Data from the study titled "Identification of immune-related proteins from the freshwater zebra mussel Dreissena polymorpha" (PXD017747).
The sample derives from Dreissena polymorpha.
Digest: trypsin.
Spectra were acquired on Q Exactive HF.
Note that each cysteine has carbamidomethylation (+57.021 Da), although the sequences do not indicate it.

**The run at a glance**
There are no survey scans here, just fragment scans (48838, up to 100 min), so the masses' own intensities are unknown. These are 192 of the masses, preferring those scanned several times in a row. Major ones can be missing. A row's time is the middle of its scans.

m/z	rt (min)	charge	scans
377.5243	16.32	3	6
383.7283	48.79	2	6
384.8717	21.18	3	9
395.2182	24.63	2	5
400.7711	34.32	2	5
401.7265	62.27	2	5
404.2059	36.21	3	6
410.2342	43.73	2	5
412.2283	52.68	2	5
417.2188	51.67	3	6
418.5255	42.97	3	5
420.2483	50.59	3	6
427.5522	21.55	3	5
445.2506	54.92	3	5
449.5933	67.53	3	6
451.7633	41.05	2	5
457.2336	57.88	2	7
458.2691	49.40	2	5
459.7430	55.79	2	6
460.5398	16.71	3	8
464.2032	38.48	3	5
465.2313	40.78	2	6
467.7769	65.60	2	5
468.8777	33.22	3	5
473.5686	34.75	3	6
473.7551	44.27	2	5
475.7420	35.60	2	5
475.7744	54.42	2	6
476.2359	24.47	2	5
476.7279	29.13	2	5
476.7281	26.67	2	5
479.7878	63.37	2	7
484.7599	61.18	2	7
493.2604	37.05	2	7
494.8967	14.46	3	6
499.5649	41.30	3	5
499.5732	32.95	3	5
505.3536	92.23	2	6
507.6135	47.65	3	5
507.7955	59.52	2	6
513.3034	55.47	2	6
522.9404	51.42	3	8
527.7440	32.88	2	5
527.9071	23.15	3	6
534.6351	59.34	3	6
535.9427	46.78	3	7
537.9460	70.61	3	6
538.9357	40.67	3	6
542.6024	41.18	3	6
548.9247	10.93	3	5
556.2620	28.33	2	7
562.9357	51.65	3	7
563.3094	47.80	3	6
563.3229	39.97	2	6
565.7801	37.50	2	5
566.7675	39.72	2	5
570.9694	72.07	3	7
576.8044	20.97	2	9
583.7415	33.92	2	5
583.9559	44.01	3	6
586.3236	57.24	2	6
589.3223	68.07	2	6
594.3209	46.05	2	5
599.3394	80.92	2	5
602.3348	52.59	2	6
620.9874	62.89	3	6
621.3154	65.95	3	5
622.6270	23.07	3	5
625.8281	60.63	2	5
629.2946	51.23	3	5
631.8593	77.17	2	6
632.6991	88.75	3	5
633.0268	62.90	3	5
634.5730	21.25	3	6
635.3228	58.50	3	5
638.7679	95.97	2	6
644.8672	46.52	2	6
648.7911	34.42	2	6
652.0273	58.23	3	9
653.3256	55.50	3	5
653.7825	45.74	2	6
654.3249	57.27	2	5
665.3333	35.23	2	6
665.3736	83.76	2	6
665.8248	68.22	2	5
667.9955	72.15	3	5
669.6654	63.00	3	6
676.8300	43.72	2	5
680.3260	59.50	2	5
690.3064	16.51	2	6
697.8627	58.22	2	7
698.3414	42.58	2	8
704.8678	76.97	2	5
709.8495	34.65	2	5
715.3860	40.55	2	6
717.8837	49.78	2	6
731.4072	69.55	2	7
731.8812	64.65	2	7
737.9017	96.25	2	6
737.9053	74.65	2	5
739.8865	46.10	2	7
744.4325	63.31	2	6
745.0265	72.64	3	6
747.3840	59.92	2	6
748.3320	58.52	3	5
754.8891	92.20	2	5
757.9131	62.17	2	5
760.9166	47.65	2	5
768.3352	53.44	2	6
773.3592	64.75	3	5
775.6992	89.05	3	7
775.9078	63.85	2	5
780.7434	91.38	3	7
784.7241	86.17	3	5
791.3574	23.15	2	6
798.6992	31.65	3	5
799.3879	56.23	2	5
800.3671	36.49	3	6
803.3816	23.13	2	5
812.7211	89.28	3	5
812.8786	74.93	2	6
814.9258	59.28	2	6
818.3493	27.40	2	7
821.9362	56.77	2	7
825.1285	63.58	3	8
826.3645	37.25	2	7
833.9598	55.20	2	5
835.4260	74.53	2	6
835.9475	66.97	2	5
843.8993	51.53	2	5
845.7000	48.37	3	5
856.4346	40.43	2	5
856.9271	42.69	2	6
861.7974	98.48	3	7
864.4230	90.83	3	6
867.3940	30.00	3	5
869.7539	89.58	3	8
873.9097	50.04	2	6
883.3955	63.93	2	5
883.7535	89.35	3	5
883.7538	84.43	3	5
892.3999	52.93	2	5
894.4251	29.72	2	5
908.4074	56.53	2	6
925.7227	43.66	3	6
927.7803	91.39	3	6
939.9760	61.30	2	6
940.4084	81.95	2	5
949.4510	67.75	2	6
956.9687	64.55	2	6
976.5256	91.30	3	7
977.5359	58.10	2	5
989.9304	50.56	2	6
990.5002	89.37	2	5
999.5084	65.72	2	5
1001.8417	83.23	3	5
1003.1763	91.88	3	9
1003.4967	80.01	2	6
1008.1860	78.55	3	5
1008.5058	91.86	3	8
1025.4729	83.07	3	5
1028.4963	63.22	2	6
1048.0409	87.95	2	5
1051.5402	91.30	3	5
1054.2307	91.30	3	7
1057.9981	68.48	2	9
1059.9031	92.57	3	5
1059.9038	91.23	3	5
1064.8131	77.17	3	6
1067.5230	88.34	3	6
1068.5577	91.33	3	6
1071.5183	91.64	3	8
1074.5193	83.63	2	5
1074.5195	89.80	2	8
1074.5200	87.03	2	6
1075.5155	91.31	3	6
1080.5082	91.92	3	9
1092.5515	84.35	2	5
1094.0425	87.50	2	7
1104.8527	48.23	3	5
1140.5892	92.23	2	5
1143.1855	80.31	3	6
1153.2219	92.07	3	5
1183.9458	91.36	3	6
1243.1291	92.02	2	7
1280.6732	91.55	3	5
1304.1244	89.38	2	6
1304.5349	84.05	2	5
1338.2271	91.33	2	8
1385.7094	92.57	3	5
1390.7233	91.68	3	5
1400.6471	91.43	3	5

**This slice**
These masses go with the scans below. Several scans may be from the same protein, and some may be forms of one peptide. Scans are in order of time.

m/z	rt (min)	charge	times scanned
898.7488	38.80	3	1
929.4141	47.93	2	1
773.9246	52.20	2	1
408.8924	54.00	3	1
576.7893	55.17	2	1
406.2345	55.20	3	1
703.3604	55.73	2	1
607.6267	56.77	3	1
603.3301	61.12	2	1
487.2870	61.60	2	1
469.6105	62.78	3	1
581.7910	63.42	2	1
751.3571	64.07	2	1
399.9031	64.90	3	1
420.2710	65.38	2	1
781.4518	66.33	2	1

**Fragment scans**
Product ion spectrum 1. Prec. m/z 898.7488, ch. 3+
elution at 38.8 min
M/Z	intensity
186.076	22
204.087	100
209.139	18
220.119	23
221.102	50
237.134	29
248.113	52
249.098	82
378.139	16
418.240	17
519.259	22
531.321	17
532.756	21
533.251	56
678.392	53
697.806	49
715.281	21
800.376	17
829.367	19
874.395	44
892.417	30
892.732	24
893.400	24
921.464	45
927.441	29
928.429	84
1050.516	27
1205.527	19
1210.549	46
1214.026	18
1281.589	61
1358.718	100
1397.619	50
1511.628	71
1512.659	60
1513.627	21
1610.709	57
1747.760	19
Candidate: QHENSHLVHVDDACENEFLKDR with an M+2 precursor (0.90)
Interpreted peaks: 928.429 b8-NH3, 249.098 b2-NH3, 1511.628 y12, 1281.589 y10, 1610.709 y13, 533.251 b9-NH3²⁺, 678.392 y5, 248.113 b2-H2O, 697.806 b12-NH3²⁺, 1210.549 y9, 921.464 y7, 874.395 y14²⁺, 927.441 b8-H2O, 237.134 internal VH, 1050.516 y8, 532.756 b9-H2O²⁺, 715.281 b6-H2O, 1205.527 y20-NH3²⁺, 829.367 b7-NH3, 1747.760 y14, 209.139 internal VH-CO, 418.240 y3, 531.321 y4, 378.139 b3-NH3

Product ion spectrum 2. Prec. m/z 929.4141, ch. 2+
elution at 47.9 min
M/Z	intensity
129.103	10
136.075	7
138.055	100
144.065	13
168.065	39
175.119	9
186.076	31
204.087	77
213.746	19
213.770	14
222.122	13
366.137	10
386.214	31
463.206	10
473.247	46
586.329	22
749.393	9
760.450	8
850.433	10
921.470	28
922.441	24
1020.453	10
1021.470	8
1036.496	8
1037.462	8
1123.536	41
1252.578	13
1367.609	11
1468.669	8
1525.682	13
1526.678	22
Candidate: FGQGTDESDATYISPNR (0.99)
Interpreted peaks: 473.247 y4, 1123.536 y10, 386.214 y3, 921.470 y8, 586.329 y5, 1526.678 y14 isotope, 1252.578 y11, 1525.682 y14, 1367.609 y12, 850.433 y7, 749.393 y6, 175.119 y1, 1468.669 y13, 1036.496 y9, 136.075 imm Y

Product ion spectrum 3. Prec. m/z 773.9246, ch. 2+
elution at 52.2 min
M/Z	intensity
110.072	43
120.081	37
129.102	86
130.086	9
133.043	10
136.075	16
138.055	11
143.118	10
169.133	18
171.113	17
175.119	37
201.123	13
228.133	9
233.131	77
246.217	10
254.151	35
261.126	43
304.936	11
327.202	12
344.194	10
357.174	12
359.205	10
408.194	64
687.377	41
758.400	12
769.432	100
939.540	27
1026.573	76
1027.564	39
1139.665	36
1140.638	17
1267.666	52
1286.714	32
Candidate: M(ox)IFISGIPNAKPSR (0.99)
Interpreted peaks: 769.432 y7, 233.131 a2, 1026.573 y10, 408.194 b3, 1267.666 b12-H2O, 261.126 b2, 120.081 imm F, 175.119 y1, 1139.665 y11, 1286.714 y12, 939.540 y9, 171.113 internal GI, 201.123 internal IS, 359.205 y3, 344.194 b3-CH4SO, 143.118 internal GI-CO

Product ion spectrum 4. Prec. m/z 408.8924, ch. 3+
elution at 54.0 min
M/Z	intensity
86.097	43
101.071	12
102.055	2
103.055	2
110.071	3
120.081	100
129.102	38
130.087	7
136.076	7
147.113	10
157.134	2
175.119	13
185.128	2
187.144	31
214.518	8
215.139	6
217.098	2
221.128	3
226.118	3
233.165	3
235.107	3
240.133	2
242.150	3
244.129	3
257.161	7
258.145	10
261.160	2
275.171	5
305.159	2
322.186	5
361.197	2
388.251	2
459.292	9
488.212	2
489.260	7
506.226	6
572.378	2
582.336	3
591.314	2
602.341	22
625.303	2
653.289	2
Candidate: FDDKFIALQK (0.99)
Interpreted peaks: 120.081 imm F, 86.097 imm L/I, 129.102 y1-H2O, 101.071 imm Q, 147.113 y1, 258.145 y2-NH3, 459.292 y4, 257.161 y2-H2O, 130.087 y1-NH3, 506.226 b4, 275.171 y2, 244.129 internal DK, 242.150 internal LQ, 233.165 internal FI-CO, 235.107 a2, 157.134 internal IA-CO, 185.128 internal IA, 572.378 y5, 388.251 y3, 261.160 internal FI, 488.212 b4-H2O, 653.289 b5

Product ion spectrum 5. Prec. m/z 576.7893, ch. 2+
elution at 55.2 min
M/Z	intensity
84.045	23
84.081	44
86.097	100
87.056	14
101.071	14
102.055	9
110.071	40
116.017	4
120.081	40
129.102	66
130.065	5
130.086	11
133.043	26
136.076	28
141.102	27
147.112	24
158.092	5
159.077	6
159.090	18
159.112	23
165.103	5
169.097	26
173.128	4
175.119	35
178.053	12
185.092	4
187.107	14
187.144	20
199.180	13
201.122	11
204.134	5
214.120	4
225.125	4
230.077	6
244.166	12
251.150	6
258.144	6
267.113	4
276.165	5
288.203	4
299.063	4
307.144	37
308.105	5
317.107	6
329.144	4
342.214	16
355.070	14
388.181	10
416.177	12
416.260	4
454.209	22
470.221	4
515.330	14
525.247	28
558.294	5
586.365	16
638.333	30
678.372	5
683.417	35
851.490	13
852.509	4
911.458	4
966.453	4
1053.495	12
Candidate: VSDNVLAFCK (0.99)
Interpreted peaks: 86.097 imm L/I, 129.102 y1-H2O, 84.081 imm K-NH3, 120.081 imm F, 307.144 y2, 638.333 y5, 525.247 y4, 169.097 b2-H2O, 133.043 imm C(cam), 147.112 y1, 159.112 a2, 454.209 y3, 87.056 imm N, 187.107 b2, 416.177 b4, 1053.495 y9, 130.086 y1-NH3, 388.181 a4, 317.107 internal SDN, 966.453 y8, 329.144 internal DNV

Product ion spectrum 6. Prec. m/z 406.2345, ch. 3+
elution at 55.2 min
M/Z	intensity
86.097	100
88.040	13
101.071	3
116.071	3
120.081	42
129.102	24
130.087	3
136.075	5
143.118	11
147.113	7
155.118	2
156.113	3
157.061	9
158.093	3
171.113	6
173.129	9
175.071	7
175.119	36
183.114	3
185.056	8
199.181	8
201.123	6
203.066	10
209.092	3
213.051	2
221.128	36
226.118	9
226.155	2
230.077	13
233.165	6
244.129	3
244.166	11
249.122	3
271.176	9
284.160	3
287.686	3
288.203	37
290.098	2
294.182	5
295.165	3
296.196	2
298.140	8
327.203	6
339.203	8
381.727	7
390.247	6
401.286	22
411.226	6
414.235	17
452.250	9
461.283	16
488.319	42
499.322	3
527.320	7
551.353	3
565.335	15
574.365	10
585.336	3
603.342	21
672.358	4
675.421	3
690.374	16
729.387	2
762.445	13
Candidate: DKLGISDSLIR (0.99)
Interpreted peaks: 86.097 imm L/I, 488.319 y4, 288.203 y2, 175.119 y1, 401.286 y3, 603.342 y5, 414.235 b4, 690.374 y6, 88.040 a1, 143.118 internal LG-CO, 203.066 internal SD, 271.176 y2-NH3, 173.129 internal IS-CO, 226.118 b2-H2O, 185.056 internal SD-H2O, 339.203 b3-H2O, 527.320 b5, 175.071 internal SD-CO, 171.113 internal LG, 201.123 internal IS, 499.322 a5, 158.093 y1-NH3, 585.336 y5-H2O, 244.129 b2, 183.114 internal IS-H2O, 290.098 internal SDS

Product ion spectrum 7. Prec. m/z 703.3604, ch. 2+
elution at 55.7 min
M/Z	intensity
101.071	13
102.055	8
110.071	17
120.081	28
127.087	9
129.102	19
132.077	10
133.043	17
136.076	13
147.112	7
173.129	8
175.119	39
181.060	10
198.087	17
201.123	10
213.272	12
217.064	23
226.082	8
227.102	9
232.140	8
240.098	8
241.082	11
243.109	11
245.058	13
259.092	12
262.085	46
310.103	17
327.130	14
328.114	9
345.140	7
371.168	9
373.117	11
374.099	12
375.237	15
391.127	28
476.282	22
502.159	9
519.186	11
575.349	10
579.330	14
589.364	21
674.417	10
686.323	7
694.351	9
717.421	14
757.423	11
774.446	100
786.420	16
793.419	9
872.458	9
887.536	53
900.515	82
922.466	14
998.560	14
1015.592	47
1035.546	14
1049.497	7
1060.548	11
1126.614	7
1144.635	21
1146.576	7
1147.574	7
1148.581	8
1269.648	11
Candidate: M(ox)NEQLGQLTSLR (0.99)
Interpreted peaks: 774.446 y7, 887.536 y8, 1015.592 y9, 262.085 b2, 175.119 y1, 391.127 b3, 476.282 y4, 589.364 y5, 1144.635 y10, 198.087 b2-CH4SO, 375.237 y3, 327.130 b3-CH4SO, 717.421 y6, 998.560 y9-NH3, 245.058 b2-NH3, 101.071 imm Q, 374.099 b3-NH3, 519.186 b4, 757.423 y7-NH3, 373.117 b3-H2O, 201.123 internal SL, 694.351 prec-H2O²⁺, 502.159 b4-NH3, 102.055 imm E, 173.129 internal SL-CO, 1126.614 y10-H2O

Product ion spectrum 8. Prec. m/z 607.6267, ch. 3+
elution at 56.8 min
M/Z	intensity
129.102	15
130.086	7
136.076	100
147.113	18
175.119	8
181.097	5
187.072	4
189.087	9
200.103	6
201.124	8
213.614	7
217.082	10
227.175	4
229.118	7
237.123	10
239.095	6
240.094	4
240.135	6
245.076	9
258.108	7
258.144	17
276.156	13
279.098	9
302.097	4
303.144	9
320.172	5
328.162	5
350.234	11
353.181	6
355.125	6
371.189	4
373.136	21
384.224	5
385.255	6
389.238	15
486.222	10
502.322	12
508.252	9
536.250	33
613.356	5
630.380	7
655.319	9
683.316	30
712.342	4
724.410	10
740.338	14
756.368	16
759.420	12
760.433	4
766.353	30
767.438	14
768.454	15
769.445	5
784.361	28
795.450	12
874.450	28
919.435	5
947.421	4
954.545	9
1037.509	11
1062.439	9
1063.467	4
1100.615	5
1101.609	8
Candidate: YRSEFTYDEQLLEK (0.99)
Interpreted peaks: 136.076 imm Y, 536.250 b4, 683.316 b5, 766.353 b6-H2O, 784.361 b6, 874.450 y7, 373.136 internal DEQ, 147.113 y1, 258.144 y2-H2O, 756.368 a6, 389.238 y3, 129.102 y1-H2O, 276.156 y2, 502.322 y4, 759.420 y6, 1037.509 y8, 486.222 internal DEQL, 217.082 internal SE, 655.319 a5, 303.144 b2-NH3, 508.252 a4, 279.098 internal YD, 1062.439 b8, 189.087 internal SE-CO, 245.076 internal DE, 130.086 y1-NH3, 258.108 internal EQ, 630.380 y5, 355.125 internal DEQ-H2O, 353.181 internal EQL-H2O, 320.172 b2, 613.356 y5-NH3, 227.175 internal LL, 947.421 b7, 371.189 internal EQL

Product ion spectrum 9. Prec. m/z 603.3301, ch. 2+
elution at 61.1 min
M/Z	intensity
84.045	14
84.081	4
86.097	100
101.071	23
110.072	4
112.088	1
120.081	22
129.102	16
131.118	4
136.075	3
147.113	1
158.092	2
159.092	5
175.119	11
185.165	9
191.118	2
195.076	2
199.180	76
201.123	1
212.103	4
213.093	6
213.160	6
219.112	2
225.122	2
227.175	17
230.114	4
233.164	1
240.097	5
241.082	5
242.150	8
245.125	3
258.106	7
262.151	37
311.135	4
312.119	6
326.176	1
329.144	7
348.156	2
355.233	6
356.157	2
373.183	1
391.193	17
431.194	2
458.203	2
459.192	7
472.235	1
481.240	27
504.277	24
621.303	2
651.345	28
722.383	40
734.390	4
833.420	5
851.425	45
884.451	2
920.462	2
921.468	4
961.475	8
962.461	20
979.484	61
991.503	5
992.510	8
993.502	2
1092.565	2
Candidate: LIQEAFLESR (0.99)
Interpreted peaks: 86.097 imm L/I, 199.180 a2, 979.484 y8, 851.425 y7, 722.383 y6, 262.151 y2, 651.345 y5, 481.240 y8-H2O²⁺, 504.277 y4, 101.071 imm Q, 120.081 imm F, 962.461 y8-NH3, 227.175 b2, 391.193 y3, 84.045 imm E-H2O, 175.119 y1, 961.475 y8-H2O, 242.150 internal IQ, 258.106 internal QE, 329.144 internal QEA, 355.233 b3, 240.097 internal QE-H2O, 833.420 y7-H2O, 230.114 internal QE-CO, 311.135 internal QEA-H2O, 245.125 y2-NH3, 1092.565 y9, 191.118 internal AF-CO, 158.092 y1-NH3, 219.112 internal AF, 348.156 internal EAF, 112.088 imm R-NH3, 373.183 y3-H2O, 326.176 y5²⁺

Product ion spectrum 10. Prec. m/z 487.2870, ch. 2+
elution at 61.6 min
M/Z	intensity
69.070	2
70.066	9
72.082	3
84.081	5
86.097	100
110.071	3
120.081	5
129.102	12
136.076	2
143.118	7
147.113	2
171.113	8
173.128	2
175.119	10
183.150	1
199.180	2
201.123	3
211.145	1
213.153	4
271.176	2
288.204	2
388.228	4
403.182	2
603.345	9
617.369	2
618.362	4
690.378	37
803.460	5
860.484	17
Relative to scan 6, the neutral mass is about 243.12 Da lighter. Recurring here: scan 6's y1, y2, y5 and y6. Moved by the same mass: that scan's b4 to 171.113 (b2 here).
Candidate: LGISDSLIR (0.99)
Interpreted peaks: 86.097 imm L/I, 690.378 y6, 860.484 y8, 175.119 y1, 603.345 y5, 171.113 b2, 143.118 a2, 803.460 y7, 201.123 internal IS, 271.176 y2-NH3, 403.182 internal ISDS, 173.128 internal IS-CO, 288.204 y2

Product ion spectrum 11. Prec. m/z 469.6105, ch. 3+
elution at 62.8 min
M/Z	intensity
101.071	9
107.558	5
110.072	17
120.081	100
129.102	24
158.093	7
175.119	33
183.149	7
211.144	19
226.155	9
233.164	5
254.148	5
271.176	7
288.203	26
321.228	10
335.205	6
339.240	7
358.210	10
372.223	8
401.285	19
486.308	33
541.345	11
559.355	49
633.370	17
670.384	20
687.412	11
Candidate: KPLFFSQGTLLR (0.99)
Interpreted peaks: 120.081 imm F, 559.355 y5, 175.119 y1, 486.308 b4, 288.203 y2, 670.384 y6-NH3, 401.285 y3, 211.144 internal PL, 633.370 b5, 541.345 y5-H2O, 687.412 y6, 321.228 b3-H2O, 358.210 internal PLF, 101.071 imm Q, 226.155 b2, 271.176 y2-NH3, 339.240 b3, 183.149 internal PL-CO, 158.093 y1-NH3, 335.205 y6-H2O²⁺

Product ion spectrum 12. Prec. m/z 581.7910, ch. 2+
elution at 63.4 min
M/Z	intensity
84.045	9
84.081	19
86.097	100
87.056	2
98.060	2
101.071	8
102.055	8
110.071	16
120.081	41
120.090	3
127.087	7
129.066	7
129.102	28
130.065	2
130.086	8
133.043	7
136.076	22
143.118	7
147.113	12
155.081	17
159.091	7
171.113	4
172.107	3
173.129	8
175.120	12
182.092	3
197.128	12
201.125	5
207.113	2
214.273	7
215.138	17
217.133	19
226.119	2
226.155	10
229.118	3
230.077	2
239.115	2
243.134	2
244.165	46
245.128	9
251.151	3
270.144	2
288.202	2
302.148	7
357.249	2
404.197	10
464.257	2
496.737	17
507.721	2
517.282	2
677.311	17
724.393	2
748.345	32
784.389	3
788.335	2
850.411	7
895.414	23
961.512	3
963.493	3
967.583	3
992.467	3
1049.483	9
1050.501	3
Candidate: IGPFACLCPK (0.99)
Interpreted peaks: 86.097 imm L/I, 244.165 y2, 120.081 imm F, 748.345 y6, 129.102 y1-H2O, 895.414 y7, 217.133 internal PF-CO, 84.081 imm K-NH3, 677.311 y5, 496.737 y8²⁺, 155.081 internal GP, 147.113 y1, 226.155 y2-H2O, 404.197 y3, 1049.483 y9, 245.128 internal PF, 130.086 y1-NH3, 127.087 internal GP-CO, 133.043 imm C(cam), 143.118 a2, 302.148 internal GPF, 171.113 b2, 992.467 y8, 517.282 y4

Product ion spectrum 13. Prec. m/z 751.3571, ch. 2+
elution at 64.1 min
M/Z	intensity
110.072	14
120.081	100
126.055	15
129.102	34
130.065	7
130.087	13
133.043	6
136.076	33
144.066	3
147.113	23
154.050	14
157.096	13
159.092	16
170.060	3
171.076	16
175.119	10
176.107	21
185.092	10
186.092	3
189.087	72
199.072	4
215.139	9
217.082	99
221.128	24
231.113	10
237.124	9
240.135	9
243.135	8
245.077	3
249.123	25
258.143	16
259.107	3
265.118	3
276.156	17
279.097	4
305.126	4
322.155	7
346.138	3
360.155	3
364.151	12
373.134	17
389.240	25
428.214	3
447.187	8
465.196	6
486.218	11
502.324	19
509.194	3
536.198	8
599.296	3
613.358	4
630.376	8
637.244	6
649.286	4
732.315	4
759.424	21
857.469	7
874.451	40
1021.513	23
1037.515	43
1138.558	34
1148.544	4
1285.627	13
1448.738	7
Relative to scan 8, the neutral mass is about 319.16 Da lighter. The peaks in common include scan 8's y1, y2, y3, y4, y5, y6, y7 and y8. Moved by the same mass: that scan's b5 to 364.151 (b3 here), b6 to 465.196 (b4 here).
Candidate: SEFTYDEQLLEK (0.99)
Interpreted peaks: 120.081 imm F, 217.082 b2, 189.087 a2, 1037.515 y8, 874.451 y7, 129.102 y1-H2O, 1138.558 y9, 136.076 imm Y, 249.123 internal FT, 389.240 y3, 221.128 internal FT-CO, 147.113 y1, 759.424 y6, 502.324 y4, 373.134 internal DEQ, 276.156 y2, 258.143 y2-H2O, 130.087 y1-NH3, 1285.627 y10, 364.151 b3, 486.218 internal DEQL, 231.113 internal FT-H2O, 215.139 internal LE-CO, 237.124 internal TY-CO, 536.198 internal YDEQ, 630.376 y5, 447.187 b4-H2O, 243.135 internal LE, 465.196 b4, 279.097 internal YD, 613.358 y5-NH3, 199.072 b2-H2O, 245.077 internal DE, 346.138 b3-H2O, 265.118 internal TY

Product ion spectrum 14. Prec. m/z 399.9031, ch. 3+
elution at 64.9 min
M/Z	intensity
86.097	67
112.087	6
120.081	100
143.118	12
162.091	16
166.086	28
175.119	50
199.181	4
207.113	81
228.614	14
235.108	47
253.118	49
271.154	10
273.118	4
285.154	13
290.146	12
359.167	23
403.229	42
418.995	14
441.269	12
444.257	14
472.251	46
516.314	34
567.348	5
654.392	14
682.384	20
Candidate: DSRLPLLLDR (0.99)
Interpreted peaks: 86.097 imm L/I, 175.119 y1, 472.251 b4, 403.229 y3, 516.314 y4, 359.167 b3, 682.384 b6, 444.257 a4, 654.392 a6, 285.154 b5²⁺, 290.146 y2, 112.087 imm R-NH3, 273.118 y2-NH3

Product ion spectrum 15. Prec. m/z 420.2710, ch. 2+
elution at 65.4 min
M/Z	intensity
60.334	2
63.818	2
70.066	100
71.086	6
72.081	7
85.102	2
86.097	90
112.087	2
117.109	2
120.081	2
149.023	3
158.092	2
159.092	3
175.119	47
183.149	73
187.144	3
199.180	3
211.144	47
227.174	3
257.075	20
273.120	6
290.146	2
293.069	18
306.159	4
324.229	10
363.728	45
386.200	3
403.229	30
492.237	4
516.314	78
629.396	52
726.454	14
Compared with scan 14, this peptide measures about 358.16 Da lighter. Shared peaks include scan 14's y1, y2, y3 and y4. Shifted by that mass: scan 14's b6 to 324.229 (b3 here).
Candidate: LPLLLDR (0.99)
Interpreted peaks: 70.066 imm P, 86.097 imm L/I, 516.314 y4, 183.149 a2, 629.396 y5, 175.119 y1, 211.144 b2, 363.728 y6²⁺, 403.229 y3, 726.454 y6, 324.229 b3, 273.120 y2-NH3, 199.180 internal LL-CO, 386.200 y3-NH3, 227.174 internal LL, 290.146 y2, 158.092 y1-NH3, 112.087 imm R-NH3

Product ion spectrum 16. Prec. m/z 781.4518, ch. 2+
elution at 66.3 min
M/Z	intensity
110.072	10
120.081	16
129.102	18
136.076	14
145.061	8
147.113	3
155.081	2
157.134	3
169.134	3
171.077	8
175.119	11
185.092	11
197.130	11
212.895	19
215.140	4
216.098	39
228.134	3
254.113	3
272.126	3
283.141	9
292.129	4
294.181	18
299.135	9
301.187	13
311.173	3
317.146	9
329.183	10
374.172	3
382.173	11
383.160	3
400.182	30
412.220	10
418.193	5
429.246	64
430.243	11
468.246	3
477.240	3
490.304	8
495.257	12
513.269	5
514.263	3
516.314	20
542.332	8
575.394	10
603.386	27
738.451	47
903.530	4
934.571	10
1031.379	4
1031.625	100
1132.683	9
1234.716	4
Candidate: SGAITTPPVPVLPGQK (0.99)
Interpreted peaks: 1031.625 y10, 429.246 y4, 738.451 y7, 216.098 b3, 603.386 internal PPVPVL, 516.314 y10²⁺, 129.102 y1-H2O, 294.181 internal PPV, 301.187 a4, 197.130 internal PV, 934.571 y9, 329.183 b4, 412.220 b5-H2O, 283.141 internal PGQ, 542.332 y5, 145.061 b2, 490.304 internal PPVPV, 513.269 b6-H2O, 215.140 internal IT, 311.173 b4-H2O, 147.113 y1, 169.134 internal PV-CO, 155.081 internal PG

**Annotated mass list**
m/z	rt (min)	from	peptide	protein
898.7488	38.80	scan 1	QHENSHLVHVDDACENEFLKDR with an M+2 precursor	C-type lectin domain-containing protein (A0A9D4GEB7)
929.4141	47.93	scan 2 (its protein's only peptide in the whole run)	FGQGTDESDATYISPNR	Uncharacterized protein (A0A9D4QMF7) (rests on one peptide)
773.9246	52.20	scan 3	M(ox)IFISGIPNAKPSR	Galectin (A0A9D4H5P5)
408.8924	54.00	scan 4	FDDKFIALQK	Sushi domain-containing protein (A0A9D4CBD6)
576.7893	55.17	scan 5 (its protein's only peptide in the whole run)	VSDNVLAFCK	Uncharacterized protein (A0A9D4KHE9) (rests on one peptide)
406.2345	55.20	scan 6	DKLGISDSLIR	cystathionine gamma-lyase (A0A9D4E7T7)
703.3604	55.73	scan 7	M(ox)NEQLGQLTSLR	C-type lectin domain-containing protein (A0A9D4GEB7)
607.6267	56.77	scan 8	YRSEFTYDEQLLEK	C-type lectin domain-containing protein (A0A9D4GEB7)
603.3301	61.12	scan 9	LIQEAFLESR	C-type lectin domain-containing protein (A0A9D4GEB7)
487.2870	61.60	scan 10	LGISDSLIR	cystathionine gamma-lyase (A0A9D4E7T7)
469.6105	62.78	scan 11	KPLFFSQGTLLR	Cytosolic purine 5'-nucleotidase (A0A9D4IW24)
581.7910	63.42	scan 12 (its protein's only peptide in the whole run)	IGPFACLCPK	Delta-like protein (A0A9D4MQ15) (rests on one peptide)
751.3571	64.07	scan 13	SEFTYDEQLLEK	C-type lectin domain-containing protein (A0A9D4GEB7)
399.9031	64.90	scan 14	DSRLPLLLDR	Cytosolic purine 5'-nucleotidase (A0A9D4IW24)
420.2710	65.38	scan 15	LPLLLDR	Cytosolic purine 5'-nucleotidase (A0A9D4IW24)
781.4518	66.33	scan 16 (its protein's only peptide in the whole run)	SGAITTPPVPVLPGQK	Uncharacterized protein (A0A9D4IDZ2) (rests on one peptide)

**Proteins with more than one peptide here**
- Scans 1, 7, 8, 9 and 13: 5 peptides of C-type lectin domain-containing protein (DPMN_142366, A0A9D4GEB7). These scans cover residues 42-55, 70-81, 97-106 and 168-189 of its 275 residues.
- Scans 6 and 10: 2 peptides of cystathionine gamma-lyase (DPMN_174791, A0A9D4E7T7). These scans cover residues 359-369 of its 395 residues.
- Scans 11, 14 and 15: 3 peptides of Cytosolic purine 5'-nucleotidase (DPMN_164379, A0A9D4IW24). These scans cover residues 99-108 and 161-172 of its 434 residues.